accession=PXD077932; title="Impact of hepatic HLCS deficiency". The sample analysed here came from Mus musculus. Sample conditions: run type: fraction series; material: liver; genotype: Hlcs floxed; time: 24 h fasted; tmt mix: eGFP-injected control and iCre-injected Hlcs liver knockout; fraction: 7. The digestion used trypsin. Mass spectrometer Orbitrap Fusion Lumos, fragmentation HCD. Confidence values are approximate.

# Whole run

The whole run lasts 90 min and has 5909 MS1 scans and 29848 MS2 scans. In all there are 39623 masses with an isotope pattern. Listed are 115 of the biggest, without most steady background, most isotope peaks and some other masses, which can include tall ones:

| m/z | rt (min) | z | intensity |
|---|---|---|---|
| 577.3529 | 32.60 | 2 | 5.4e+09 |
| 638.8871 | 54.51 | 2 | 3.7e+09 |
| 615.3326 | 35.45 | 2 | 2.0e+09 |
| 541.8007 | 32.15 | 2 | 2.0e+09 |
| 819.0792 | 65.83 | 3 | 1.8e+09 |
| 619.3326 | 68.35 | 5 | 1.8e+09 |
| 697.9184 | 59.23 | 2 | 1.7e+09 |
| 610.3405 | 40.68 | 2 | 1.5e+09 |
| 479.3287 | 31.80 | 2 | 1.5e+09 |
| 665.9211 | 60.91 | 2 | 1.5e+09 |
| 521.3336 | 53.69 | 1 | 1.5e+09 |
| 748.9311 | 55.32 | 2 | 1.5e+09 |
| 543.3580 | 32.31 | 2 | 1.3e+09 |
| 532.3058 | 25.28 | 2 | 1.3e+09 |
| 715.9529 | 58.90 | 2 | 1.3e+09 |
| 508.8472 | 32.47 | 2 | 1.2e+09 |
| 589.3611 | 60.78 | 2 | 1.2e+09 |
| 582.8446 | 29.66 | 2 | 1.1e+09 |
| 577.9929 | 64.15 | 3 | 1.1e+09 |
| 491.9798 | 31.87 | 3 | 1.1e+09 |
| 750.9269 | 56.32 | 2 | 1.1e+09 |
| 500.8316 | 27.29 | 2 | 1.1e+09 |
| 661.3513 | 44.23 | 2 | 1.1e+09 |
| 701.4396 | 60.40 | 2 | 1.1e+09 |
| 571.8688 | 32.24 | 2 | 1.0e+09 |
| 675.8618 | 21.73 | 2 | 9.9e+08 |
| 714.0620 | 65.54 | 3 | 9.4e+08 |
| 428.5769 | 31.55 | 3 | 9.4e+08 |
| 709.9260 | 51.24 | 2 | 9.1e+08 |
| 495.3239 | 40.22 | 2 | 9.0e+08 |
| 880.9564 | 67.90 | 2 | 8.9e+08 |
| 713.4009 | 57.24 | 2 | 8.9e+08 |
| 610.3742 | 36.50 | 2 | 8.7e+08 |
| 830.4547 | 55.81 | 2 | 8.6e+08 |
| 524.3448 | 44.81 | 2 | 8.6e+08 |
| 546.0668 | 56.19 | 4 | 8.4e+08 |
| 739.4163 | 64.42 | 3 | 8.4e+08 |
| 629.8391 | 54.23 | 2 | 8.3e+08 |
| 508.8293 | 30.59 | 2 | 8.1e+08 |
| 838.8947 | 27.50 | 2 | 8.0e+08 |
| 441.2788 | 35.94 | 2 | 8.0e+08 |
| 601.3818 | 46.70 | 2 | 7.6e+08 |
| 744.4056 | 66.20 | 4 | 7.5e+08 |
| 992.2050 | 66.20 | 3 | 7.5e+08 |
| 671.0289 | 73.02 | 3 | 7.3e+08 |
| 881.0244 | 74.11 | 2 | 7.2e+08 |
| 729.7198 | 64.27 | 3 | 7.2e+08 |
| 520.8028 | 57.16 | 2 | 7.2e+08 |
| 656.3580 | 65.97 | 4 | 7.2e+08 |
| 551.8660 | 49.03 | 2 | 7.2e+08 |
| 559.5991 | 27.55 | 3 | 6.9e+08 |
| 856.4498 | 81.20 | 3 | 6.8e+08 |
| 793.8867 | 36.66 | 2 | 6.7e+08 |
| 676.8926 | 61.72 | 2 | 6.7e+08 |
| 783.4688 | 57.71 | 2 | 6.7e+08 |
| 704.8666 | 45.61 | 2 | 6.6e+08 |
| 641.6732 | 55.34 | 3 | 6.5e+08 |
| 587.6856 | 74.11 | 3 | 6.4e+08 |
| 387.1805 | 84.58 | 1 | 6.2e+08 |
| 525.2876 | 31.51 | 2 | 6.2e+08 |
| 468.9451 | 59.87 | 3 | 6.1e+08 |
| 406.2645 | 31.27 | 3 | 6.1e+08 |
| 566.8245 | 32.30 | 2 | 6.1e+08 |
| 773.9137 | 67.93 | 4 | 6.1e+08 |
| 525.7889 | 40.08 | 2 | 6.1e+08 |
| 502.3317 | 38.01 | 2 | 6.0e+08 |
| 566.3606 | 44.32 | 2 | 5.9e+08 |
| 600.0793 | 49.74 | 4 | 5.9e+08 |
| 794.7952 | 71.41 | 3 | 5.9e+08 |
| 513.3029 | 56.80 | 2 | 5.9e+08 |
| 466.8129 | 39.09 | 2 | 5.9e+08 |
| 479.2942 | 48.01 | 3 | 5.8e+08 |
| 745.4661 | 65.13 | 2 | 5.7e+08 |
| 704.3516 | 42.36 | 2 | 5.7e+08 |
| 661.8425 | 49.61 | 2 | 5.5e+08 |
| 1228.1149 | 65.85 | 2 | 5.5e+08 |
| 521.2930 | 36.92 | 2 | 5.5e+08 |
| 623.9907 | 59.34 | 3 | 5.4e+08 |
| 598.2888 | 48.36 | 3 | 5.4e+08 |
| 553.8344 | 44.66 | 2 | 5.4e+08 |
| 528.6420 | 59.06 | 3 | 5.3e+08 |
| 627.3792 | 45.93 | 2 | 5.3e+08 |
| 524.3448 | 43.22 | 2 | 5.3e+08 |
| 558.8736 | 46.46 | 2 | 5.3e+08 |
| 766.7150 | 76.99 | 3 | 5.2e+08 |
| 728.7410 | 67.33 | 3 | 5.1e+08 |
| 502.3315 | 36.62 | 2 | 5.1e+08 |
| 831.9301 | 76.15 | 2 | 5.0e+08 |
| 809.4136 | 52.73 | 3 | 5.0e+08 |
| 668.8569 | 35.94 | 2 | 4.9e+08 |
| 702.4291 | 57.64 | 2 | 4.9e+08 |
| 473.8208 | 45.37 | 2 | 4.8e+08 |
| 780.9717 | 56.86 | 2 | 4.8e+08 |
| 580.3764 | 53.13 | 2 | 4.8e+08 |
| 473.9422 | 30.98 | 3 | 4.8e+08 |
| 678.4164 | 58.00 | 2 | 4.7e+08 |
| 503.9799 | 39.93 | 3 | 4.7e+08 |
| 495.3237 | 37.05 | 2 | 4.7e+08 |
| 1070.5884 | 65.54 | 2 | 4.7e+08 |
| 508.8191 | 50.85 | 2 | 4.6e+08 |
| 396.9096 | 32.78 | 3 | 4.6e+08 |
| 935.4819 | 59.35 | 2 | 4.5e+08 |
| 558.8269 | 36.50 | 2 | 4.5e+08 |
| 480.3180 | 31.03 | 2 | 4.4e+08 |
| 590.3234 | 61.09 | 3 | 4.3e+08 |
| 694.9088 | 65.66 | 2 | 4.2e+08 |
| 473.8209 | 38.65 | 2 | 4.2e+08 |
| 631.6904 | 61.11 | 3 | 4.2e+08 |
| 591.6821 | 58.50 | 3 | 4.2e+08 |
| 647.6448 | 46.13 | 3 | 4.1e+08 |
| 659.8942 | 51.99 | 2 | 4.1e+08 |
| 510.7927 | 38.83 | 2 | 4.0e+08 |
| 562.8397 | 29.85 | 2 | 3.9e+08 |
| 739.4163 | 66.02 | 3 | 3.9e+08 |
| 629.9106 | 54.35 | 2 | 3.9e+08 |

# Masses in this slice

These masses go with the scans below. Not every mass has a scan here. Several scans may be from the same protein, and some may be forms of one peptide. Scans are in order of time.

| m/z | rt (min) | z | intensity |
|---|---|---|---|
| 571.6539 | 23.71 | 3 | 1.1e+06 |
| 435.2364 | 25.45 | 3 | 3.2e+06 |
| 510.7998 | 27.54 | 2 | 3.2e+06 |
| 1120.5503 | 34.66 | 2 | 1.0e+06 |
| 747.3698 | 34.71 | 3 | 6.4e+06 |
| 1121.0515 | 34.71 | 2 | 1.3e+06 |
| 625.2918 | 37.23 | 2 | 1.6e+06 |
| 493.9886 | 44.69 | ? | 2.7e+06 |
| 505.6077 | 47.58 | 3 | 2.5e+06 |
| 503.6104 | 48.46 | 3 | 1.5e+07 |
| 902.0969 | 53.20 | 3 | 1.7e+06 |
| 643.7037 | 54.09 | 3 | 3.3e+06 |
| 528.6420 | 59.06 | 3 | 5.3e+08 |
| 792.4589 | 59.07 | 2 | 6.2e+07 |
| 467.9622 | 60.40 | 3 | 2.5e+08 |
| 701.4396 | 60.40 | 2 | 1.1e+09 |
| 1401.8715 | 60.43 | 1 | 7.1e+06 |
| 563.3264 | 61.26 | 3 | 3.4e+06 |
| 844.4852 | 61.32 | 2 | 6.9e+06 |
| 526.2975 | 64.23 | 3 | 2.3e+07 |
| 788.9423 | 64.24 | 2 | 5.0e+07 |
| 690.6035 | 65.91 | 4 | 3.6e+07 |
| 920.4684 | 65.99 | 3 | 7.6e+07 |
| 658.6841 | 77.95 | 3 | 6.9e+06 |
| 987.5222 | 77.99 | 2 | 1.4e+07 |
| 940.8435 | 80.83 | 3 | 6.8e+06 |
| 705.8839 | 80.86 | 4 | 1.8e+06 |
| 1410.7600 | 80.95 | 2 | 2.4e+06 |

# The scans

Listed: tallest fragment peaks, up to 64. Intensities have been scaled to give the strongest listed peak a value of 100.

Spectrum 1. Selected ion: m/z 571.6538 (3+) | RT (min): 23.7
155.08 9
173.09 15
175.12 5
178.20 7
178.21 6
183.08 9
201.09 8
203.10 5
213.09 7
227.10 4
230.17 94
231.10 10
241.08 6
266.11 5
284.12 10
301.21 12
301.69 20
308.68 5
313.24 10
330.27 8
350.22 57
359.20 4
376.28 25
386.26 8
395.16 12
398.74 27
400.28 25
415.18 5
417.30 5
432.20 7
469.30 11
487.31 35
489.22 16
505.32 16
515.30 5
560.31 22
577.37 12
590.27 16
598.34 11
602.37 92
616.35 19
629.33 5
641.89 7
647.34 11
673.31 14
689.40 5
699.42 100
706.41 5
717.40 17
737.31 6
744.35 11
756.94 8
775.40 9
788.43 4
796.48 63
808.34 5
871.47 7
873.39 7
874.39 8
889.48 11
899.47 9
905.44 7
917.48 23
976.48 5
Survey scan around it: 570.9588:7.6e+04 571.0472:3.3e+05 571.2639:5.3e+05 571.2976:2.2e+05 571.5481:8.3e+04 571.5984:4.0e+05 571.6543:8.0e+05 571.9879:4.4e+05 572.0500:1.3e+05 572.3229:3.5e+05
Proposed peptide: EATEEK(+229.16)PPPEK(+229.16) (confidence 0.99)
Peak assignments: 173.09 [a2]; 183.08 [b2-18]; 201.09 [b2]; 203.10 [TE-28 internal]; 213.09 [TE-18 internal]; 227.10 [PE internal]; 230.17 [whole tag]; 231.10 [TE internal]; 284.12 [b3-18]; 301.69 [y3^2]; 350.22 [y4^2]; 376.28 [y1]; 398.74 [y5^2]; 487.31 [y2-18]; 505.32 [y2]; 577.37 [y6^2]; 598.34 [EEK(+229.16)-18 internal]; 602.37 [y3]; 616.35 [EEK(+229.16) internal]; 641.89 [y7^2]; 699.42 [y4]; 706.41 [y8^2]; 717.40 [TEEK(+229.16) internal]; 756.94 [y9^2]; 796.48 [y5]; 889.48 [a6]; 899.47 [b6-18]; 917.48 [b6]

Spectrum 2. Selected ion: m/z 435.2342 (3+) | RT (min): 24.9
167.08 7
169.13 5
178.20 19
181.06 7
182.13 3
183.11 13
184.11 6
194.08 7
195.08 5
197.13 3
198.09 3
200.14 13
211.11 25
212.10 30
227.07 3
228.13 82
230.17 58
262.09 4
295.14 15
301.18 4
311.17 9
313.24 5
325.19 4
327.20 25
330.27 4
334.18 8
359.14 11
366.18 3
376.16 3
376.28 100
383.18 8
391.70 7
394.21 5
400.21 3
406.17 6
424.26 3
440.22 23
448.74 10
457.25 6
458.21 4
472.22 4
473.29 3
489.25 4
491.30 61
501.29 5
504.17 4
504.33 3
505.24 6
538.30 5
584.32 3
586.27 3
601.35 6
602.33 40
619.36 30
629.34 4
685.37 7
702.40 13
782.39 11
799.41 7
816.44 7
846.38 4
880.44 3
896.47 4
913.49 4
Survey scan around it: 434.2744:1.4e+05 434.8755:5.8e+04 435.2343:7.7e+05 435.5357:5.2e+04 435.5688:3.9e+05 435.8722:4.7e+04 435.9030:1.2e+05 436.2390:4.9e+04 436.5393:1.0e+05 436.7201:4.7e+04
Proposed peptide: VQVPNM(+15.99)QDK(+229.16) (confidence 0.99)
Peak assignments: 169.13 [VP-28 internal]; 184.11 [PN-28 internal]; 197.13 [VP internal]; 200.14 [a2]; 211.11 [b2-17]; 212.10 [PN internal]; 228.13 [b2]; 230.17 [whole tag]; 262.09 [NM(+15.99) internal]; 301.18 [y3-18^2]; 311.17 [VPN internal]; 325.19 [QVP internal]; 327.20 [b3]; 359.14 [PNM(+15.99) internal]; 376.28 [y1]; 424.26 [b4]; 457.25 [y6-64^2]; 458.21 [VPNM(+15.99) internal]; 473.29 [y2-18]; 489.25 [y6^2]; 491.30 [y2]; 538.30 [b5]; 601.35 [y3-18]; 602.33 [y3-17]; 619.36 [y3]; 702.40 [y4-64]; 816.44 [y5-64]; 880.44 [y5]; 913.49 [y6-64]

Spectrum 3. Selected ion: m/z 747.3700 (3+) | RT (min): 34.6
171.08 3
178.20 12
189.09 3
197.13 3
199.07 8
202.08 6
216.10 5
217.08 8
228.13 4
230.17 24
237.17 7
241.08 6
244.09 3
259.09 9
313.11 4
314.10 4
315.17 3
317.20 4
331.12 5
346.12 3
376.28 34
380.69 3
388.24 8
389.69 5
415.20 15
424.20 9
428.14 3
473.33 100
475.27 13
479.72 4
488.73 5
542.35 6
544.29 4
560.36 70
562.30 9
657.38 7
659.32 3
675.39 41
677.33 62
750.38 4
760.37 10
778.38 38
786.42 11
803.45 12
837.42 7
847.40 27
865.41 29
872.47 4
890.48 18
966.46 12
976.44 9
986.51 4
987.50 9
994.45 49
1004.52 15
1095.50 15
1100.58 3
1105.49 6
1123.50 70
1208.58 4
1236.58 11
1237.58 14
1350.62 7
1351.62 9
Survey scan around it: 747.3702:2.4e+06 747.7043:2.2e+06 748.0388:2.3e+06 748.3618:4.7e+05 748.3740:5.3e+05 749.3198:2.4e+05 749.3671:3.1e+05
Proposed peptide: (+229.16)-SASSDTSEELNSQDSPK(+229.16) (confidence 0.99)
Peak assignments: 171.08 [TS-18 internal]; 189.09 [TS internal]; 199.07 [DT-18 internal]; 202.08 [NS internal]; 216.10 [SQ internal]; 217.08 [DT internal]; 228.13 [LN internal]; 230.17 [whole tag]; 237.17 [y2^2]; 241.08 [EE-18 internal]; 244.09 [QD internal]; 259.09 [EE internal]; 313.11 [SQD-18 internal]; 315.17 [LNS internal]; 317.20 [b1]; 331.12 [SQD internal]; 346.12 [SEE internal]; 376.28 [y1]; 388.24 [b2]; 473.33 [y2]; 475.27 [b3]; 542.35 [y3-18]; 544.29 [b4-18]; 560.36 [y3]; 562.30 [b4]; 657.38 [y4-18]; 659.32 [b5-18]; 675.39 [y4]; 677.33 [b5]; 750.38 [a6]; 760.37 [b6-18]; 778.38 [b6]; 786.42 [y5-17]; 803.45 [y5]; 837.42 [a7]; 847.40 [b7-18]; 865.41 [b7]; 872.47 [y6-18]; 890.48 [y6]; 966.46 [a8]; 976.44 [b8-18]; 986.51 [y7-18]; 987.50 [y7-17]; 994.45 [b8]; 1004.52 [y7]; 1095.50 [a9]; 1100.58 [y8-17]; 1105.49 [b9-18]; 1123.50 [b9]; 1208.58 [a10]; 1236.58 [b10]; 1237.58 [b10 iso1]; 1350.62 [b11]; 1351.62 [b11 iso1]

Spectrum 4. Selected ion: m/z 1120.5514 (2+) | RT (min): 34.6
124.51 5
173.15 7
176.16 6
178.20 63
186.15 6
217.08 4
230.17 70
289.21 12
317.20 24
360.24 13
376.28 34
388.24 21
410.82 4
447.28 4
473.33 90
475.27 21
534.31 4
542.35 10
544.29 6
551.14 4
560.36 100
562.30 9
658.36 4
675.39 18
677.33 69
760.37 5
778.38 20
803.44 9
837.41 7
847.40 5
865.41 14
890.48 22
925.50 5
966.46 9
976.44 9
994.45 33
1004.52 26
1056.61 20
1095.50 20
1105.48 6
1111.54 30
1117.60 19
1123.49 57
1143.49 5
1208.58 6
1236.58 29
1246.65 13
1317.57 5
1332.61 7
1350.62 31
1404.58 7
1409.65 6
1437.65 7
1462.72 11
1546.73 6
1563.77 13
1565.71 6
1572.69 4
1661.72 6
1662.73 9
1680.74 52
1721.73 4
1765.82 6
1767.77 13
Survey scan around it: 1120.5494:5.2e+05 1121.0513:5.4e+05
The same neutral mass as scan 3, in a different charge state and at about the same time. Shared peaks include scan 3's b11, y1, y2, y3, y4, y5, y6 and y7.
Proposed peptide: (+229.16)-SASSDTSEELNSQDSPK(+229.16) (confidence 0.99)
Peak assignments: 217.08 [DT internal]; 230.17 [whole tag]; 289.21 [a1]; 317.20 [b1]; 360.24 [a2]; 376.28 [y1]; 388.24 [b2]; 447.28 [a3]; 473.33 [y2]; 475.27 [b3]; 534.31 [a4]; 542.35 [y3-18]; 544.29 [b4-18]; 560.36 [y3]; 562.30 [b4]; 658.36 [y4-17]; 675.39 [y4]; 677.33 [b5]; 760.37 [b6-18]; 778.38 [b6]; 803.44 [y5]; 837.41 [a7]; 847.40 [b7-18]; 865.41 [b7]; 890.48 [y6]; 966.46 [a8]; 976.44 [b8-18]; 994.45 [b8]; 1004.52 [y7]; 1095.50 [a9]; 1105.48 [b9-18]; 1111.54 [precursor-18^2]; 1117.60 [y8]; 1123.49 [b9]; 1208.58 [a10]; 1236.58 [b10]; 1246.65 [y9]; 1332.61 [b11-18]; 1350.62 [b11]; 1409.65 [a12]; 1437.65 [b12]; 1462.72 [y11]; 1546.73 [y12-17]; 1563.77 [y12]; 1565.71 [b13]; 1662.73 [b14-18]; 1680.74 [b14]; 1765.82 [y14]; 1767.77 [b15]

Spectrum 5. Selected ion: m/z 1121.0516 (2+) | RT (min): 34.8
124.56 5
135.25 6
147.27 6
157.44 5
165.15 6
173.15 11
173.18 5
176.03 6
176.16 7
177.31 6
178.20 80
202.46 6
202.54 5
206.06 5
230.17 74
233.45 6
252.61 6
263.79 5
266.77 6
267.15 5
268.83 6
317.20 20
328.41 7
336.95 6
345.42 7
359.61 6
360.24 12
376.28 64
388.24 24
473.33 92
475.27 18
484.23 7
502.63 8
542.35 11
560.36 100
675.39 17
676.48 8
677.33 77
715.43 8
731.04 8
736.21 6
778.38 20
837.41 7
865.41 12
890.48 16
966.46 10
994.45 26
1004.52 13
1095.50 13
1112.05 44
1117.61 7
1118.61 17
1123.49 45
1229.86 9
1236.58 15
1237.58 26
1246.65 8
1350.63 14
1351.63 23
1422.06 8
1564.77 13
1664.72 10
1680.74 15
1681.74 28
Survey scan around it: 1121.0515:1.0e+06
Proposed peptide: (+229.16)-SASSDTSEELNSQDSPK(+229.16) as its M+1 isotope (confidence 0.99)
Peak assignments: 230.17 [whole tag]; 317.20 [b1]; 360.24 [a2]; 376.28 [y1]; 388.24 [b2]; 473.33 [y2]; 475.27 [b3]; 542.35 [y3-18]; 560.36 [y3]; 675.39 [y4]; 677.33 [b5]; 778.38 [b6]; 837.41 [a7]; 865.41 [b7]; 890.48 [y6]; 966.46 [a8]; 994.45 [b8]; 1004.52 [y7]; 1095.50 [a9]; 1117.61 [y8]; 1118.61 [y8 iso1]; 1123.49 [b9]; 1236.58 [b10]; 1237.58 [b10 iso1]; 1246.65 [y9]; 1350.63 [b11]; 1351.63 [b11 iso1]; 1680.74 [b14]; 1681.74 [b14 iso1]

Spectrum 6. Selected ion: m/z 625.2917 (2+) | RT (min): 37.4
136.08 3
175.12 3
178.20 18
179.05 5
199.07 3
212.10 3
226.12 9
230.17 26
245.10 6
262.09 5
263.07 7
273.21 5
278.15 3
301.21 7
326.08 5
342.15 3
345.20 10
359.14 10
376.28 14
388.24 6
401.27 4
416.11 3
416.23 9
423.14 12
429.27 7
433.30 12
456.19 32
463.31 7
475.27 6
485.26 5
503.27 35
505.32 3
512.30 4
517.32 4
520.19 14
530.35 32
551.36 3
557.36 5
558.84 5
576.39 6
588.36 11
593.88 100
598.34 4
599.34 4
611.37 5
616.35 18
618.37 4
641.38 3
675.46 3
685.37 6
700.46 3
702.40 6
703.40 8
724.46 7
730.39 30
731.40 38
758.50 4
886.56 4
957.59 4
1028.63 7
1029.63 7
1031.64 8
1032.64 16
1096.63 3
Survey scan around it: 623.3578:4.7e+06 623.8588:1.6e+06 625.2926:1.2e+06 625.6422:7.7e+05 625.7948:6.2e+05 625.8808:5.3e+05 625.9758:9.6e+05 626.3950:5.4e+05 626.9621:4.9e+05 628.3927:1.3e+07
Proposed peptide: (+229.16)-DASINPPM(+15.99)C(+57.02) (confidence 0.99)
Peak assignments: 179.05 [y1]; 230.17 [whole tag]; 262.09 [y2-64]; 326.08 [y2]; 342.15 [PPM(+15.99) internal]; 345.20 [b1]; 359.14 [y3-64]; 388.24 [a2]; 416.23 [b2]; 423.14 [y3]; 456.19 [y4-64]; 475.27 [a3]; 485.26 [b3-18]; 503.27 [b3]; 520.19 [y4]; 588.36 [a4]; 598.34 [b4-18]; 616.35 [b4]; 702.40 [a5]; 730.39 [b5]

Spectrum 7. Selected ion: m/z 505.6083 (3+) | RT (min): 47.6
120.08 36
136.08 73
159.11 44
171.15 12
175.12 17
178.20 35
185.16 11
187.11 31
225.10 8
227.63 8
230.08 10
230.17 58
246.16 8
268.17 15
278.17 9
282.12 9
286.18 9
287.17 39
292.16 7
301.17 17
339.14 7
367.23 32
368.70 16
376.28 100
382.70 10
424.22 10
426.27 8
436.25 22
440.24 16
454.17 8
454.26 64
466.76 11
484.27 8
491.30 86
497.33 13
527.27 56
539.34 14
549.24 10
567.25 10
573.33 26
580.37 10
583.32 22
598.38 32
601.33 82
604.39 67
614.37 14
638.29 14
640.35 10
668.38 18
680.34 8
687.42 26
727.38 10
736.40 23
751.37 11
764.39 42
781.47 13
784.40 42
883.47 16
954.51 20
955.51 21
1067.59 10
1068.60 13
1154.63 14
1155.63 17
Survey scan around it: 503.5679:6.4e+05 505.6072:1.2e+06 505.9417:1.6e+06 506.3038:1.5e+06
Proposed peptide: (+229.16)-HSFYM(+15.99)LDK(+229.16) (confidence 0.99)
Peak assignments: 120.08 [imm F]; 136.08 [imm Y]; 227.63 [b2^2]; 230.17 [whole tag]; 246.16 [y2^2]; 292.16 [b3-18^2]; 301.17 [b3^2]; 367.23 [b1]; 376.28 [y1]; 382.70 [b4^2]; 426.27 [a2]; 436.25 [b2-18]; 454.26 [b2]; 484.27 [precursor-64^3]; 491.30 [y2]; 573.33 [a3]; 583.32 [b3-18]; 601.33 [b3]; 604.39 [y3]; 687.42 [y4-64]; 736.40 [a4]; 764.39 [b4]

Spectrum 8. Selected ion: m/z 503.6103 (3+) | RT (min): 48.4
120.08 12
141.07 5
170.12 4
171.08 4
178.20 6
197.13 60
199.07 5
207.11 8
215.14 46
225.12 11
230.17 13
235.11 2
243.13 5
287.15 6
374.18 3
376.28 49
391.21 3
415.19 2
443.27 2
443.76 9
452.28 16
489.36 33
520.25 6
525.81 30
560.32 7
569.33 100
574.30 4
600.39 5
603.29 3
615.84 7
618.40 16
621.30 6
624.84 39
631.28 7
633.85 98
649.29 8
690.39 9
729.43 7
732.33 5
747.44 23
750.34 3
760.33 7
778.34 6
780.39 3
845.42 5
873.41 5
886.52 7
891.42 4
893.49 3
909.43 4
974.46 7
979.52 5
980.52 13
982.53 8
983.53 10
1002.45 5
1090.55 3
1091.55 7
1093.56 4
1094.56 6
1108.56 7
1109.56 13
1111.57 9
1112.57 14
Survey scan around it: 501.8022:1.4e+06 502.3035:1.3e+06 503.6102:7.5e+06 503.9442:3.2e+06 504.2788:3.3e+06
Proposed peptide: ELESFREELK(+229.16) (confidence 0.99)
Peak assignments: 120.08 [imm F]; 207.11 [SF-28 internal]; 215.14 [a2]; 225.12 [b2-18]; 230.17 [whole tag]; 235.11 [SF internal]; 243.13 [b2]; 376.28 [y1]; 391.21 [SFR internal]; 415.19 [REE internal]; 443.27 [y5-18^2]; 443.76 [y5-17^2]; 452.28 [y5^2]; 489.36 [y2]; 520.25 [ESFR internal]; 525.81 [y6^2]; 560.32 [y7-18^2]; 569.33 [y7^2]; 600.39 [y3-18]; 618.40 [y3]; 624.84 [y8-18^2]; 633.85 [y8^2]; 690.39 [y9^2]; 729.43 [y4-18]; 747.44 [y4]; 873.41 [b7-18]; 886.52 [y5-17]; 891.42 [b7]; 1002.45 [b8-18]

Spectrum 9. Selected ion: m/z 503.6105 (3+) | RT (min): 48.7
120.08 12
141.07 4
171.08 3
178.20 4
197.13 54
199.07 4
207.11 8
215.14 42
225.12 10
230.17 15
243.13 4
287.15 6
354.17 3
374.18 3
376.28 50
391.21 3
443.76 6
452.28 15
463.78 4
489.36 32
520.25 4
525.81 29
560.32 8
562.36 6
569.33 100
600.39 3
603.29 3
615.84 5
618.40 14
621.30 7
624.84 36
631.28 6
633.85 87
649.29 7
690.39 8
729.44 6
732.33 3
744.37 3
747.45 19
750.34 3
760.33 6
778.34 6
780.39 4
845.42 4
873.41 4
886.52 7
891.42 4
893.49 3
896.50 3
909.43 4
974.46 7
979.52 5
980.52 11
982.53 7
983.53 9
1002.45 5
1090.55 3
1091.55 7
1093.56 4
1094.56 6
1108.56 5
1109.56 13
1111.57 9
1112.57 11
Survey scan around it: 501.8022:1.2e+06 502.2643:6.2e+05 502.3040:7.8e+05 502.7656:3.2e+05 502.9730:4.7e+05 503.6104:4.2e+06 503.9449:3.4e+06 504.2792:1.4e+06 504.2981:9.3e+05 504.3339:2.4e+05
Same precursor as scan 8 and at about the same time. Shared peaks include that scan's y2, y3, y4, y5^2, y6^2, y7^2, y8^2 and y9^2.
Proposed peptide: ELESFREELK(+229.16) (confidence 0.99)
Peak assignments: 120.08 [imm F]; 215.14 [a2]; 225.12 [b2-18]; 230.17 [whole tag]; 243.13 [b2]; 354.17 [b3-18]; 376.28 [y1]; 391.21 [SFR internal]; 443.76 [y5-17^2]; 452.28 [y5^2]; 489.36 [y2]; 520.25 [ESFR internal]; 525.81 [y6^2]; 560.32 [y7-18^2]; 569.33 [y7^2]; 600.39 [y3-18]; 618.40 [y3]; 624.84 [y8-18^2]; 633.85 [y8^2]; 690.39 [y9^2]; 729.44 [y4-18]; 744.37 [b6-18]; 747.45 [y4]; 873.41 [b7-18]; 886.52 [y5-17]; 891.42 [b7]; 1002.45 [b8-18]

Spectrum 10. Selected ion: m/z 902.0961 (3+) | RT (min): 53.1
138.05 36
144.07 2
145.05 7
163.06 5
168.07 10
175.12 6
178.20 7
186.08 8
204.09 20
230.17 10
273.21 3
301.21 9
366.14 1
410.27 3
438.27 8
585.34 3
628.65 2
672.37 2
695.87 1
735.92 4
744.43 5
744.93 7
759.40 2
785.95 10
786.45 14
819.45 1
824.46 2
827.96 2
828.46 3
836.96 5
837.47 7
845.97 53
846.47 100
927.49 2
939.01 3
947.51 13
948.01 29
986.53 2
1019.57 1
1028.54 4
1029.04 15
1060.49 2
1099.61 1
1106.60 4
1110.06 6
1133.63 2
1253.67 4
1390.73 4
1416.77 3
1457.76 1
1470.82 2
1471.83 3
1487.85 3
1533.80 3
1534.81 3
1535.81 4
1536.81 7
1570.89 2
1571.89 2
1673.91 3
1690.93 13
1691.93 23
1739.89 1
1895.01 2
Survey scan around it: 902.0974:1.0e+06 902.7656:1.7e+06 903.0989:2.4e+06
Proposed peptide: (+229.16)-AHFSSLN(+1216.42)LTIR (confidence 0.90)
Peak assignments: 138.05 [HexNAc fragment]; 144.07 [HexNAc fragment]; 168.07 [HexNAc-2H2O]; 175.12 [y1]; 186.08 [HexNAc-H2O]; 204.09 [HexNAc]; 230.17 [whole tag]; 273.21 [a1]; 301.21 [b1]; 366.14 [HexHexNAc]; 410.27 [a2]; 438.27 [b2]; 585.34 [b3]; 672.37 [b4]; 744.43 [Y0^2]; 744.93 [Y0^2 iso1]; 759.40 [b5]; 845.97 [Y1^2]; 846.47 [Y1^2 iso1]; 947.51 [Y2^2]; 948.01 [Y2^2 iso1]; 986.53 [b7]; 1028.54 [Y3^2]; 1099.61 [b8]; 1487.85 [Y0]; 1690.93 [Y1]; 1691.93 [Y1 iso1]

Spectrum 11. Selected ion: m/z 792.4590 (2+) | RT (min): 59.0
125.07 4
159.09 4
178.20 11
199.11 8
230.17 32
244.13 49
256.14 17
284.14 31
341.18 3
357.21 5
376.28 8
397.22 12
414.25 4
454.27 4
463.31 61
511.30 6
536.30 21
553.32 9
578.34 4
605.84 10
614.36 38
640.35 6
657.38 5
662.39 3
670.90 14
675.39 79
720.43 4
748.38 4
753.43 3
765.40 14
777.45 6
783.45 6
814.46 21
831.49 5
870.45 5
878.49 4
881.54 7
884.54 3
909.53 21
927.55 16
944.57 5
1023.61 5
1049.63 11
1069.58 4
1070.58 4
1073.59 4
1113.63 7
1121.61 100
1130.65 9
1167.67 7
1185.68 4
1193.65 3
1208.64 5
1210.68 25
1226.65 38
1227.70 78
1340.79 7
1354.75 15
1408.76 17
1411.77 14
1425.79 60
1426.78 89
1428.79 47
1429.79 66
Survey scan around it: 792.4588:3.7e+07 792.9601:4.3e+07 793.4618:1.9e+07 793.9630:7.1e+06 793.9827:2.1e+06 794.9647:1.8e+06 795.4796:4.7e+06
Proposed peptide: SGVLPWLRPDSK(+229.16) (confidence 0.99)
Peak assignments: 159.09 [imm W]; 230.17 [whole tag]; 244.13 [b3]; 256.14 [PW-28 internal]; 284.14 [PW internal]; 357.21 [b4]; 376.28 [y1]; 397.22 [LPW internal]; 454.27 [b5]; 463.31 [y2]; 553.32 [PWLR internal]; 578.34 [y3]; 605.84 [y8-17^2]; 614.36 [y8^2]; 640.35 [b6]; 657.38 [y4-18]; 662.39 [y9-17^2]; 670.90 [y9^2]; 675.39 [y4]; 720.43 [y10^2]; 753.43 [b7]; 765.40 [PWLRPD internal]; 783.45 [precursor-18^2]; 814.46 [y5-17]; 831.49 [y5]; 881.54 [a8]; 909.53 [b8]; 927.55 [y6-17]; 944.57 [y6]; 1113.63 [y7-17]; 1121.61 [b10]; 1130.65 [y7]; 1208.64 [b11]; 1210.68 [y8-17]; 1227.70 [y8]; 1340.79 [y9]

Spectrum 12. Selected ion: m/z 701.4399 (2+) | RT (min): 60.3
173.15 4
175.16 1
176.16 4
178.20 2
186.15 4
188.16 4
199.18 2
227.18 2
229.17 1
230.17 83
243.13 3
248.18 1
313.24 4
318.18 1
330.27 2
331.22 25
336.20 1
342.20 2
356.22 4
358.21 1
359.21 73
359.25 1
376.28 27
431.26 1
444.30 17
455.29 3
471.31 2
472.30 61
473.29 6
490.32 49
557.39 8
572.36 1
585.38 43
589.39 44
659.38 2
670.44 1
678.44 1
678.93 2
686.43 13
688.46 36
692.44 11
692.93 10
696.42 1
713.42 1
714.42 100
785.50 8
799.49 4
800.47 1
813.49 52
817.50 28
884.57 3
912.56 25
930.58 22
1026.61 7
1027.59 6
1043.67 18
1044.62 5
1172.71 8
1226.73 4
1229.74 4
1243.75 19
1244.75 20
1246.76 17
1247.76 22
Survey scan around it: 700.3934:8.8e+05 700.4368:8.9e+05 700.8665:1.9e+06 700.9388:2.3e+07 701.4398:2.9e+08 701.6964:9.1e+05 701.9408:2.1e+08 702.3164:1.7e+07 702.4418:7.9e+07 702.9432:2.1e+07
Proposed peptide: (+229.16)-ELLEVVNK(+229.16) (confidence 0.99)
Peak assignments: 199.18 [LL-28 internal]; 227.18 [LL internal]; 230.17 [whole tag]; 243.13 [LE internal]; 331.22 [a1]; 342.20 [LEV internal]; 356.22 [LLE internal]; 359.21 [b1]; 359.25 [y1-17]; 376.28 [y1]; 444.30 [a2]; 455.29 [LLEV internal]; 472.30 [b2]; 473.29 [y2-17]; 490.32 [y2]; 557.39 [a3]; 572.36 [y3-17]; 585.38 [b3]; 589.39 [y3]; 686.43 [a4]; 688.46 [y4]; 692.44 [precursor-18^2]; 692.93 [precursor-17^2]; 696.42 [b4-18]; 714.42 [b4]; 785.50 [a5]; 799.49 [y5-18]; 800.47 [y5-17]; 813.49 [b5]; 817.50 [y5]; 884.57 [a6]; 912.56 [b6]; 930.58 [y6]; 1026.61 [b7]; 1043.67 [y7]

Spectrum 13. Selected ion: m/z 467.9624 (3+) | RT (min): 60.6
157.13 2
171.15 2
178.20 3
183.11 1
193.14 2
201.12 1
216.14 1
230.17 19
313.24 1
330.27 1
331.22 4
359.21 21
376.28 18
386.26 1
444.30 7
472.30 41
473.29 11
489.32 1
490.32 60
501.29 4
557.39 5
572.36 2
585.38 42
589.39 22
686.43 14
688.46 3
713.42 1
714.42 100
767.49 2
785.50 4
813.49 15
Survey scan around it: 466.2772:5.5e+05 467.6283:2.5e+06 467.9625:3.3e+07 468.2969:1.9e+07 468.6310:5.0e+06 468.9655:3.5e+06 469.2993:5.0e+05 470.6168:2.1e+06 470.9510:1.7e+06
Same neutral mass as scan 12, in a different charge state and at about the same time. Recurring here: scan 12's b2, b3, b4, b5, y1, y2, y3 and y4.
Proposed peptide: (+229.16)-ELLEVVNK(+229.16) (confidence 0.99)
Peak assignments: 230.17 [whole tag]; 331.22 [a1]; 359.21 [b1]; 376.28 [y1]; 444.30 [a2]; 472.30 [b2]; 473.29 [y2-17]; 490.32 [y2]; 557.39 [a3]; 572.36 [y3-17]; 585.38 [b3]; 589.39 [y3]; 686.43 [a4]; 688.46 [y4]; 714.42 [b4]; 785.50 [a5]; 813.49 [b5]

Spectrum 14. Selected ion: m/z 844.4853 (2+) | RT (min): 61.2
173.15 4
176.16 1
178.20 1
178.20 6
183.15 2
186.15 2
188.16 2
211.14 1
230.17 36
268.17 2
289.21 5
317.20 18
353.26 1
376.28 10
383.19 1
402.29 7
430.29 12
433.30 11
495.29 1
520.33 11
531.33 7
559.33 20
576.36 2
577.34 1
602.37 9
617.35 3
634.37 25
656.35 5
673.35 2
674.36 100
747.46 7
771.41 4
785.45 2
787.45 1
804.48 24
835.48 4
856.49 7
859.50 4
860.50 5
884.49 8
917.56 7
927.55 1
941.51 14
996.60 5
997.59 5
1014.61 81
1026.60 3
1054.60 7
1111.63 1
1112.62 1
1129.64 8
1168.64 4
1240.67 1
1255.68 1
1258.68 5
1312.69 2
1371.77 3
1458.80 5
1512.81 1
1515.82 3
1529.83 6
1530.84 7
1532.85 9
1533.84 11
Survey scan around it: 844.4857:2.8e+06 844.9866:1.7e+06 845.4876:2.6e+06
Proposed peptide: (+229.16)-SLEDPLGINSGK(+229.16) (confidence 0.99)
Peak assignments: 183.15 [PL-28 internal]; 211.14 [PL internal]; 230.17 [whole tag]; 268.17 [PLG internal]; 289.21 [a1]; 317.20 [b1]; 376.28 [y1]; 383.19 [DPLG internal]; 402.29 [a2]; 430.29 [b2]; 433.30 [y2]; 495.29 [PLGIN internal]; 520.33 [y3]; 531.33 [a3]; 559.33 [b3]; 617.35 [y4-17]; 634.37 [y4]; 656.35 [b4-18]; 674.36 [b4]; 747.46 [y5]; 771.41 [b5]; 787.45 [y6-17]; 804.48 [y6]; 835.48 [precursor-18^2]; 856.49 [a6]; 884.49 [b6]; 917.56 [y7]; 941.51 [b7]; 996.60 [y8-18]; 997.59 [y8-17]; 1014.61 [y8]; 1026.60 [a8]; 1054.60 [b8]; 1111.63 [y9-18]; 1112.62 [y9-17]; 1129.64 [y9]; 1168.64 [b9]; 1240.67 [y10-18]; 1255.68 [b10]; 1258.68 [y10]; 1312.69 [b11]; 1371.77 [y11]

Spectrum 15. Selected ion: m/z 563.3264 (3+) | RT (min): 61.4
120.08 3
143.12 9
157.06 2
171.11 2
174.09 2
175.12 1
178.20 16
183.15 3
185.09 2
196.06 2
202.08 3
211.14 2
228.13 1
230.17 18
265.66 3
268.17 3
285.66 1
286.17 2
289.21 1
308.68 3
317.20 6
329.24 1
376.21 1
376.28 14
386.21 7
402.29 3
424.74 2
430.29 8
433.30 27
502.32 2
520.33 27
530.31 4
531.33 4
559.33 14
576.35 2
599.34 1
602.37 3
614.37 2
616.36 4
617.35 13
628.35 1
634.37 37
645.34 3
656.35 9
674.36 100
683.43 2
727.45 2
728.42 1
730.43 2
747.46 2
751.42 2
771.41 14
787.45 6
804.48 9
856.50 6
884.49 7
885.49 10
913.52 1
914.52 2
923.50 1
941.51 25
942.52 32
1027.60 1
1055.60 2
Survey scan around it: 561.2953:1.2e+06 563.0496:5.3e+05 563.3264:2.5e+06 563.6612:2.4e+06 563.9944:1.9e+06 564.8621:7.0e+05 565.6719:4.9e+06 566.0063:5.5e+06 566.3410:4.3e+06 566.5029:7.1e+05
Same neutral mass as scan 14, at another charge and at about the same time. Recurring here: scan 14's b6, b7, y1, y2, y3, y4, y5 and y6.
Proposed peptide: (+229.16)-SLEDPLGINSGK(+229.16) (confidence 0.99)
Peak assignments: 143.12 [LG-28 internal]; 171.11 [LG internal]; 174.09 [NS-28 internal]; 183.15 [PL-28 internal]; 202.08 [NS internal]; 211.14 [PL internal]; 228.13 [IN internal]; 230.17 [whole tag]; 268.17 [PLG internal]; 289.21 [a1]; 308.68 [y4-18^2]; 317.20 [b1]; 376.28 [y1]; 402.29 [a2]; 430.29 [b2]; 433.30 [y2]; 502.32 [y3-18]; 520.33 [y3]; 531.33 [a3]; 559.33 [b3]; 616.36 [y4-18]; 617.35 [y4-17]; 634.37 [y4]; 656.35 [b4-18]; 674.36 [b4]; 730.43 [y5-17]; 747.46 [y5]; 771.41 [b5]; 787.45 [y6-17]; 804.48 [y6]; 856.50 [a6]; 884.49 [b6]; 913.52 [a7]; 923.50 [b7-18]; 941.51 [b7]

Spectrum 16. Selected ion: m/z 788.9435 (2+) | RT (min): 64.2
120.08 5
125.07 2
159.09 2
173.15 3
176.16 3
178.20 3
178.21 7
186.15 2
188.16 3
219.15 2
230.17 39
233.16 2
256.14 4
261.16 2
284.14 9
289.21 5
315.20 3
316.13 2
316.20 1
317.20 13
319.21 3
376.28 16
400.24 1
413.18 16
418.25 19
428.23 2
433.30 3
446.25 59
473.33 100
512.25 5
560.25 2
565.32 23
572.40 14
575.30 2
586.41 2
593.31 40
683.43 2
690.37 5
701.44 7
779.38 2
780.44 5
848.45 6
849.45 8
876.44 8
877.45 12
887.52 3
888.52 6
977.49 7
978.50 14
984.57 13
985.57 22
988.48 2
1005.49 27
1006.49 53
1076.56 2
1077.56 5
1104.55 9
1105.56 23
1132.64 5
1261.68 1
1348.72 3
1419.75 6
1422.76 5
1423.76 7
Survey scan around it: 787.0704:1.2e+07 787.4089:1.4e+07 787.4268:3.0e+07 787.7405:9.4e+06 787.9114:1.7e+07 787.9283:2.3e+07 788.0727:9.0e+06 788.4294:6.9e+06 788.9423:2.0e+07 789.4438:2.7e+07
Proposed peptide: (+229.16)-SEFPWEVPK(+229.16) (confidence 0.99)
Peak assignments: 120.08 [imm F]; 159.09 [imm W]; 230.17 [whole tag]; 256.14 [PW-28 internal]; 284.14 [PW internal]; 289.21 [a1]; 316.13 [WE internal]; 317.20 [b1]; 376.28 [y1]; 413.18 [PWE internal]; 418.25 [a2]; 428.23 [b2-18]; 446.25 [b2]; 473.33 [y2]; 512.25 [PWEV internal]; 560.25 [EFPW internal]; 565.32 [a3]; 572.40 [y3]; 575.30 [b3-18]; 593.31 [b3]; 683.43 [y4-18]; 690.37 [b4]; 701.44 [y4]; 848.45 [a5]; 876.44 [b5]; 887.52 [y5]; 977.49 [a6]; 984.57 [y6]; 1005.49 [b6]; 1076.56 [a7]; 1104.55 [b7]

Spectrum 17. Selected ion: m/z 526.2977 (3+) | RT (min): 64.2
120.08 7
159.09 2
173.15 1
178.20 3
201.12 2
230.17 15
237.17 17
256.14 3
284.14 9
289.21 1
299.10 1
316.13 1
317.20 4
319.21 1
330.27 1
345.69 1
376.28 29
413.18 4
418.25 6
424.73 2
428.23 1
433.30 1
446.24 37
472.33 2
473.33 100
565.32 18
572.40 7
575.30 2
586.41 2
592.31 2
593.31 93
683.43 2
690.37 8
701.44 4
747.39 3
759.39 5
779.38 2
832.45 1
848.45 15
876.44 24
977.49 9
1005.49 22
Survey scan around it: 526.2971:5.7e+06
Same neutral mass as scan 16, at another charge and at about the same time. The peaks in common include that scan's b3, b4, b5, b6, y1, y2, y3 and y4.
Proposed peptide: (+229.16)-SEFPWEVPK(+229.16) (confidence 0.99)
Peak assignments: 120.08 [imm F]; 159.09 [imm W]; 230.17 [whole tag]; 237.17 [y2^2]; 256.14 [PW-28 internal]; 284.14 [PW internal]; 289.21 [a1]; 316.13 [WE internal]; 317.20 [b1]; 376.28 [y1]; 413.18 [PWE internal]; 418.25 [a2]; 428.23 [b2-18]; 446.24 [b2]; 473.33 [y2]; 565.32 [a3]; 572.40 [y3]; 575.30 [b3-18]; 593.31 [b3]; 683.43 [y4-18]; 690.37 [b4]; 701.44 [y4]; 848.45 [a5]; 876.44 [b5]; 977.49 [a6]; 1005.49 [b6]

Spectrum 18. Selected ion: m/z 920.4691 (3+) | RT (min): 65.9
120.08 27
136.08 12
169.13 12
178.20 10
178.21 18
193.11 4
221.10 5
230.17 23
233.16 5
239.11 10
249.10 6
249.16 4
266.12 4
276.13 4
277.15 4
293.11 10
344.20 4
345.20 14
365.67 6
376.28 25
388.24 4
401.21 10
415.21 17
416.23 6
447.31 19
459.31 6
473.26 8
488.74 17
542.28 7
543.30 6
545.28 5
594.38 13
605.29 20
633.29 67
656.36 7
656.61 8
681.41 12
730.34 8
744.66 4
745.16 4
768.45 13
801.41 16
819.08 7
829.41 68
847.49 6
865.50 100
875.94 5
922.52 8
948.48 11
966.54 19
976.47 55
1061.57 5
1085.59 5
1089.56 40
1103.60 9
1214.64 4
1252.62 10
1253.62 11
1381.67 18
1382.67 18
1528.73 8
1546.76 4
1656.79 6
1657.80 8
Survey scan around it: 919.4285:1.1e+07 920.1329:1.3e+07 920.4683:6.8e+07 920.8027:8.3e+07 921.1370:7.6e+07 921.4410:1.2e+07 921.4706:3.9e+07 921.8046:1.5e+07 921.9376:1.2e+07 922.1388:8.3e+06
Proposed peptide: (+229.16)-DAGC(+57.02)PVFLYEFQHTPSSFAK(+229.16) (confidence 0.99)
Peak assignments: 120.08 [imm F]; 136.08 [imm Y]; 221.10 [HT-18 internal]; 230.17 [whole tag]; 239.11 [HT internal]; 249.16 [LY-28 internal]; 266.12 [QH internal]; 276.13 [FQ internal]; 277.15 [LY internal]; 293.11 [YE internal]; 344.20 [PVF internal]; 345.20 [b1]; 376.28 [y1]; 388.24 [a2]; 416.23 [b2]; 447.31 [y2]; 473.26 [b3]; 543.30 [y8-18^2]; 594.38 [y3]; 605.29 [a4]; 633.29 [b4]; 681.41 [y4]; 730.34 [b5]; 768.45 [y5]; 801.41 [a6]; 829.41 [b6]; 847.49 [y6-18]; 865.50 [y6]; 948.48 [a7]; 966.54 [y7]; 976.47 [b7]; 1061.57 [a8]; 1085.59 [y8-18]; 1089.56 [b8]; 1103.60 [y8]; 1214.64 [y9-17]; 1252.62 [b9]; 1253.62 [b9 iso1]; 1381.67 [b10]; 1382.67 [b10 iso1]; 1528.73 [b11]; 1656.79 [b12]; 1657.80 [b12 iso1]

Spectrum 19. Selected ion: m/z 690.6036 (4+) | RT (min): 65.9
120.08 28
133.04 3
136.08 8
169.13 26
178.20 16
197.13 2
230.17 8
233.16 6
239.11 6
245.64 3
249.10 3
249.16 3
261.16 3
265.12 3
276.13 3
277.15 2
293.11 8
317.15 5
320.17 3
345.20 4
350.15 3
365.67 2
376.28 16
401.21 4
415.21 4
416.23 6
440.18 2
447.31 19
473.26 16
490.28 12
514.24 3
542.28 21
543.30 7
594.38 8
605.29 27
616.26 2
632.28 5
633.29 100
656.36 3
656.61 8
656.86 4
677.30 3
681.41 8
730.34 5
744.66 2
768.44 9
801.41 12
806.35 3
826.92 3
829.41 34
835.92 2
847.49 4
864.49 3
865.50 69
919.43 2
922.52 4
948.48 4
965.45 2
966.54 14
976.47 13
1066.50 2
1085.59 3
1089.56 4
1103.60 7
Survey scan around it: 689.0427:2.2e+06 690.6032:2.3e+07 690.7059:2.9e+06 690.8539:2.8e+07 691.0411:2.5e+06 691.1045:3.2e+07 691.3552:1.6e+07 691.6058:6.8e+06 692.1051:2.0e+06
The same neutral mass as scan 18, at another charge and at about the same time. The peaks in common include scan 18's y1, y2, y3, y4, y5, y6, y7 and y8.
Proposed peptide: (+229.16)-DAGC(+57.02)PVFLYEFQHTPSSFAK(+229.16) (confidence 0.99)
Peak assignments: 120.08 [imm F]; 133.04 [imm C(cam)]; 136.08 [imm Y]; 169.13 [PV-28 internal]; 197.13 [PV internal]; 230.17 [whole tag]; 233.16 [FL-28 internal]; 239.11 [HT internal]; 249.16 [LY-28 internal]; 261.16 [FL internal]; 265.12 [YE-28 internal]; 276.13 [FQ internal]; 277.15 [LY internal]; 293.11 [YE internal]; 345.20 [b1]; 376.28 [y1]; 416.23 [b2]; 440.18 [YEF internal]; 447.31 [y2]; 473.26 [b3]; 514.24 [FQHT internal]; 543.30 [y8-18^2]; 594.38 [y3]; 605.29 [a4]; 633.29 [b4]; 681.41 [y4]; 730.34 [b5]; 768.44 [y5]; 801.41 [a6]; 826.92 [y12-18^2]; 829.41 [b6]; 835.92 [y12^2]; 847.49 [y6-18]; 865.50 [y6]; 948.48 [a7]; 966.54 [y7]; 976.47 [b7]; 1085.59 [y8-18]; 1089.56 [b8]; 1103.60 [y8]

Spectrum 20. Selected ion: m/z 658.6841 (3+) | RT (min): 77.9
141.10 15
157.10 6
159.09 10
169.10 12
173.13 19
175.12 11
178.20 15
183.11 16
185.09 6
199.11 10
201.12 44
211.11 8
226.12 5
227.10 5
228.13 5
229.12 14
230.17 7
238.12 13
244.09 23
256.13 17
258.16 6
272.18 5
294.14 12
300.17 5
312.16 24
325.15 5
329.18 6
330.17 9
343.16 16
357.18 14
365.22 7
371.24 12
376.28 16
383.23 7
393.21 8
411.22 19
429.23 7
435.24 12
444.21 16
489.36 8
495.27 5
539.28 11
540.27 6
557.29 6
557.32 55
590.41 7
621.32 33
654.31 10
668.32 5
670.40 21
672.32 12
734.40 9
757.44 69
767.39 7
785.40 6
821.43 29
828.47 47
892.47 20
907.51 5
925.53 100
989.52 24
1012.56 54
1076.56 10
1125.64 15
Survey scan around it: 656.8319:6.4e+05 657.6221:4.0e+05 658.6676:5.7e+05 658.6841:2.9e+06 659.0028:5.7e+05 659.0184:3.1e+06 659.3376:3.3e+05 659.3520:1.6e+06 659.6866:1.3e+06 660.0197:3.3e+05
Proposed peptide: EVTVQDLLSPASIWLM(+15.99)R (confidence 0.99)
Peak assignments: 159.09 [imm W]; 175.12 [y1]; 201.12 [a2]; 211.11 [b2-18]; 229.12 [b2]; 238.12 [SPA-18 internal]; 256.13 [SPA internal]; 258.16 [y2-64]; 312.16 [b3-18]; 329.18 [TVQ internal]; 330.17 [b3]; 343.16 [VQD internal]; 357.18 [QDL internal]; 371.24 [y3-64]; 411.22 [y6^2]; 429.23 [b4]; 435.24 [y3]; 444.21 [TVQD internal]; 495.27 [y8^2]; 539.28 [b5-18]; 540.27 [b5-17]; 557.29 [b5]; 557.32 [y4-64]; 621.32 [y4]; 654.31 [b6-18]; 670.40 [y5-64]; 672.32 [b6]; 734.40 [y5]; 757.44 [y6-64]; 767.39 [b7-18]; 785.40 [b7]; 821.43 [y6]; 828.47 [y7-64]; 892.47 [y7]; 925.53 [y8-64]; 989.52 [y8]; 1012.56 [y9-64]; 1076.56 [y9]; 1125.64 [y10-64]

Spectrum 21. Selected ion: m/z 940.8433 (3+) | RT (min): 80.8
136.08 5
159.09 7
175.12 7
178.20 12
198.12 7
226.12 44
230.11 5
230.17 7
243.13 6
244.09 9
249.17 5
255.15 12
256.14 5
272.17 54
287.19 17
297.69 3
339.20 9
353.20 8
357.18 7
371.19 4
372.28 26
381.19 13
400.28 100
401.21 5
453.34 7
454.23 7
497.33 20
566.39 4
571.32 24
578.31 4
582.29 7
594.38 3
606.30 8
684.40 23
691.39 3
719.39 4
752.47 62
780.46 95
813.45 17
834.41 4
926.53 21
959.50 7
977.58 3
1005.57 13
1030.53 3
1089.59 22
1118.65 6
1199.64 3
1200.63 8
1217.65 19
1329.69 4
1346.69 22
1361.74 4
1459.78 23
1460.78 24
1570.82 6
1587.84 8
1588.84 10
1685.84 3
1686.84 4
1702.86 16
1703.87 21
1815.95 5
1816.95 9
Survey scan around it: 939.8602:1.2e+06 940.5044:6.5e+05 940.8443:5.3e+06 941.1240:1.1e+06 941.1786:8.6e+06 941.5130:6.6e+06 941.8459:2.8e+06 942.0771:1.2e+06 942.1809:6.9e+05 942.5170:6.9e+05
Proposed peptide: (+229.16)-GLPPWPQLN(+0.98)QLEQYLEIGLEPR (confidence 0.95)
Peak assignments: 136.08 [imm Y]; 159.09 [imm W]; 175.12 [y1]; 198.12 [PQ-28 internal]; 226.12 [PQ internal]; 230.17 [whole tag]; 243.13 [LE internal]; 244.09 [N(+0.98)Q internal]; 255.15 [y2-17]; 272.17 [y2]; 287.19 [b1]; 339.20 [PQL internal]; 357.18 [QLN(+0.98) internal]; 371.19 [QLE internal]; 372.28 [a2]; 381.19 [PPW internal]; 400.28 [b2]; 401.21 [y3]; 454.23 [PQLN(+0.98) internal]; 497.33 [b3]; 566.39 [a4]; 571.32 [y5]; 582.29 [PQLN(+0.98)Q internal]; 594.38 [b4]; 606.30 [PPWPQ internal]; 684.40 [y6]; 719.39 [PPWPQL internal]; 752.47 [a5]; 780.46 [b5]; 813.45 [y7]; 926.53 [y8]; 977.58 [a7]; 1005.57 [b7]; 1089.59 [y9]; 1118.65 [b8]; 1199.64 [y10-18]; 1200.63 [y10-17]; 1217.65 [y10]; 1346.69 [y11]; 1361.74 [b10]; 1459.78 [y12]; 1460.78 [y12 iso1]; 1570.82 [y13-17]; 1587.84 [y13]; 1588.84 [y13 iso1]; 1685.84 [y14-17]; 1686.84 [y14-17 iso1]; 1702.86 [y14]; 1703.87 [y14 iso1]; 1815.95 [y15]; 1816.95 [y15 iso1]

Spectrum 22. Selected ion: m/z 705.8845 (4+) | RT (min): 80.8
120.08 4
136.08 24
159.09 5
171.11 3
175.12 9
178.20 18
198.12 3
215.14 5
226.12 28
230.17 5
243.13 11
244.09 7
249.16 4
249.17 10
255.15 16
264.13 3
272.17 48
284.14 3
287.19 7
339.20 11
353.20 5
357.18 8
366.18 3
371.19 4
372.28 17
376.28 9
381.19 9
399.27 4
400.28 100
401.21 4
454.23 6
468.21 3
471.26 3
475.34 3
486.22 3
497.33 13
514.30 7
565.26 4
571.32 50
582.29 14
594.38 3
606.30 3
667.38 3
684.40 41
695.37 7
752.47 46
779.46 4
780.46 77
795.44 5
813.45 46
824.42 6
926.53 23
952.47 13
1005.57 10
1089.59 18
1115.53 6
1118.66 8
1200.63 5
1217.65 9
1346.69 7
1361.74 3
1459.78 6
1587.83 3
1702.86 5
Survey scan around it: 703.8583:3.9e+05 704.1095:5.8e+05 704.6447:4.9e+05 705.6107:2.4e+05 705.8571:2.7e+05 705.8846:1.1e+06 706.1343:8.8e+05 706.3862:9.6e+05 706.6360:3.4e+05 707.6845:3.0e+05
Same neutral mass as scan 21, in a different charge state and at about the same time. Recurring here: scan 21's y7, y8, y9, y10, y11, y12, y13 and y14.
Proposed peptide: (+229.16)-GLPPWPQLN(+0.98)QLEQYLEIGLEPR (confidence 0.90); or (+229.16)-GLPPWPQLNQ(+0.98)LEQYLEIGLEPR (confidence 0.05)
Too few site-determining ions to place the modification firmly.
Peak assignments under the best match: 136.08 [imm Y]; 159.09 [imm W]; 171.11 [IG internal]; 175.12 [y1]; 198.12 [PQ-28 internal]; 215.14 [LE-28 internal]; 226.12 [PQ internal]; 230.17 [whole tag]; 243.13 [LE internal]; 244.09 [N(+0.98)Q internal]; 255.15 [y2-17]; 272.17 [y2]; 284.14 [PW internal]; 287.19 [b1]; 339.20 [PQL internal]; 357.18 [QLN(+0.98) internal]; 371.19 [QLE internal]; 372.28 [a2]; 381.19 [PPW internal]; 400.28 [b2]; 401.21 [y3]; 454.23 [PQLN(+0.98) internal]; 486.22 [N(+0.98)QLE internal]; 497.33 [b3]; 514.30 [y4]; 571.32 [y5]; 582.29 [PQLN(+0.98)Q internal]; 594.38 [b4]; 606.30 [PPWPQ internal]; 667.38 [y6-17]; 684.40 [y6]; 695.37 [PQLN(+0.98)QL internal]; 752.47 [a5]; 780.46 [b5]; 795.44 [y7-18]; 813.45 [y7]; 926.53 [y8]; 1005.57 [b7]; 1089.59 [y9]; 1118.66 [b8]; 1200.63 [y10-17]; 1217.65 [y10]; 1346.69 [y11]; 1361.74 [b10]; 1459.78 [y12]; 1587.83 [y13]; 1702.86 [y14]

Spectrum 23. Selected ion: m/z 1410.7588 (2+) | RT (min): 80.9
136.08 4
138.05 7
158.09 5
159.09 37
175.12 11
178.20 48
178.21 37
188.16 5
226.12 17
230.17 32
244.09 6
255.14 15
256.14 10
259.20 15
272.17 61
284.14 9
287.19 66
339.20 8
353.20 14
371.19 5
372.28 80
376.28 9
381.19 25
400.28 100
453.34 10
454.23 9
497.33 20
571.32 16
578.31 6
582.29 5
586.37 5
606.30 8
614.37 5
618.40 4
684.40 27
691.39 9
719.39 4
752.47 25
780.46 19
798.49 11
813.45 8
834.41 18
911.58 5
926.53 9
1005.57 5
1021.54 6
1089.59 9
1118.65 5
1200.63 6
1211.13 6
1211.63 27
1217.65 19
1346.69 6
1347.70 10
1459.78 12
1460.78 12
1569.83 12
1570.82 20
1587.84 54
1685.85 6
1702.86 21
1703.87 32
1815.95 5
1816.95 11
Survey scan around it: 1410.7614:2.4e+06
The same neutral mass as scan 21, at another charge and at about the same time. Recurring here: that scan's y8, y9, y10, y11, y12, y13, y14 and y15.
Proposed peptide: (+229.16)-GLPPWPQLN(+0.98)QLEQYLEIGLEPR (confidence 0.99)
Peak assignments: 136.08 [imm Y]; 158.09 [y1-17]; 159.09 [imm W]; 175.12 [y1]; 226.12 [PQ internal]; 230.17 [whole tag]; 244.09 [N(+0.98)Q internal]; 255.14 [y2-17]; 256.14 [PW-28 internal]; 259.20 [a1]; 272.17 [y2]; 284.14 [PW internal]; 287.19 [b1]; 339.20 [PQL internal]; 371.19 [QLE internal]; 372.28 [a2]; 381.19 [PPW internal]; 400.28 [b2]; 454.23 [PQLN(+0.98) internal]; 497.33 [b3]; 571.32 [y5]; 582.29 [PQLN(+0.98)Q internal]; 606.30 [PPWPQ internal]; 684.40 [y6]; 719.39 [PPWPQL internal]; 752.47 [a5]; 780.46 [b5]; 813.45 [y7]; 926.53 [y8]; 1005.57 [b7]; 1089.59 [y9]; 1118.65 [b8]; 1200.63 [y10-17]; 1211.13 [y20^2]; 1217.65 [y10]; 1346.69 [y11]; 1459.78 [y12]; 1460.78 [y12 iso1]; 1569.83 [y13-18]; 1570.82 [y13-17]; 1587.84 [y13]; 1685.85 [y14-17]; 1702.86 [y14]; 1703.87 [y14 iso1]; 1815.95 [y15]

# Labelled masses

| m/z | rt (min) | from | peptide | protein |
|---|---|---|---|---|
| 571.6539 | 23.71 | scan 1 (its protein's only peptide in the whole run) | EATEEK(+229.16)PPPEK(+229.16) | Tex2 (rests on one peptide) |
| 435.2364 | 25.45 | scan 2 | VQVPNM(+15.99)QDK(+229.16) | Sf3a1 |
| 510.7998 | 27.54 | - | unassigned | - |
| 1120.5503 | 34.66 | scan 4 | (+229.16)-SASSDTSEELNSQDSPK(+229.16) | Nherf1 |
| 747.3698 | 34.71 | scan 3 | (+229.16)-SASSDTSEELNSQDSPK(+229.16) | Nherf1 |
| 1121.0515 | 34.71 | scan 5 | (+229.16)-SASSDTSEELNSQDSPK(+229.16) as its M+1 isotope | Nherf1 |
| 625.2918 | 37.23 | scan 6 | (+229.16)-DASINPPM(+15.99)C(+57.02) | Ces3a (or a close relative) |
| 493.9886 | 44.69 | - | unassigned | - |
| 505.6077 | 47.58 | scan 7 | (+229.16)-HSFYM(+15.99)LDK(+229.16) | Itga1 |
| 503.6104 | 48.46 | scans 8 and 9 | ELESFREELK(+229.16) | Lrpap1 |
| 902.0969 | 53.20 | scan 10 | (+229.16)-AHFSSLN(+1216.42)LTIR | Itga1 |
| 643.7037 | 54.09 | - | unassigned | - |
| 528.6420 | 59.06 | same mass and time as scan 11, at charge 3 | SGVLPWLRPDSK(+229.16) | Mat1a |
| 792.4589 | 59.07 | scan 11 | SGVLPWLRPDSK(+229.16) | Mat1a |
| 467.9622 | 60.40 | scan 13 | (+229.16)-ELLEVVNK(+229.16) | Mat1a |
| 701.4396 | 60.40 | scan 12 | (+229.16)-ELLEVVNK(+229.16) | Mat1a |
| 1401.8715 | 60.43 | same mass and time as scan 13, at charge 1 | (+229.16)-ELLEVVNK(+229.16) | Mat1a |
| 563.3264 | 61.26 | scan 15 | (+229.16)-SLEDPLGINSGK(+229.16) | Itga1 |
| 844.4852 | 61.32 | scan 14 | (+229.16)-SLEDPLGINSGK(+229.16) | Itga1 |
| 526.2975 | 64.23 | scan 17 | (+229.16)-SEFPWEVPK(+229.16) | Mat1a |
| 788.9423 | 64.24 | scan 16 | (+229.16)-SEFPWEVPK(+229.16) | Mat1a |
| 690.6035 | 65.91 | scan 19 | (+229.16)-DAGC(+57.02)PVFLYEFQHTPSSFAK(+229.16) | Ces3a (or a close relative) |
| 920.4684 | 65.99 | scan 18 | (+229.16)-DAGC(+57.02)PVFLYEFQHTPSSFAK(+229.16) | Ces3a (or a close relative) |
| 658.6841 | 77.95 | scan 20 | EVTVQDLLSPASIWLM(+15.99)R | Ugt1a1 |
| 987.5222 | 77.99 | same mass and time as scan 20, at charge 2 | EVTVQDLLSPASIWLM(+15.99)R | Ugt1a1 |
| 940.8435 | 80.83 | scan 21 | (+229.16)-GLPPWPQLN(+0.98)QLEQYLEIGLEPR | Ces3a |
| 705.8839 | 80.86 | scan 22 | (+229.16)-GLPPWPQLN(+0.98)QLEQYLEIGLEPR (site uncertain) | Ces3a |
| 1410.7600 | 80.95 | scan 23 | (+229.16)-GLPPWPQLN(+0.98)QLEQYLEIGLEPR | Ces3a |

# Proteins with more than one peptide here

- Scans 6, 18, 19, 21, 22 and 23: 3 peptides of Carboxylesterase 3A (Ces3a, Q63880). These scans cover residues 92-100, 431-450 and 513-534 of its 571 residues. 2 of the peptides could also come from a close relative.
- Scans 7, 10, 14 and 15: 3 peptides of Integrin alpha-1 (Itga1, Q3V3R4). These scans cover residues 758-765, 1033-1044 and 1096-1106 of its 1179 residues.
- Scans 11, 12, 13, 16 and 17: 3 peptides of S-adenosylmethionine synthase isoform type-1 (Mat1a, Q91X83). These scans cover residues 171-182, 345-352 and 384-392 of its 396 residues.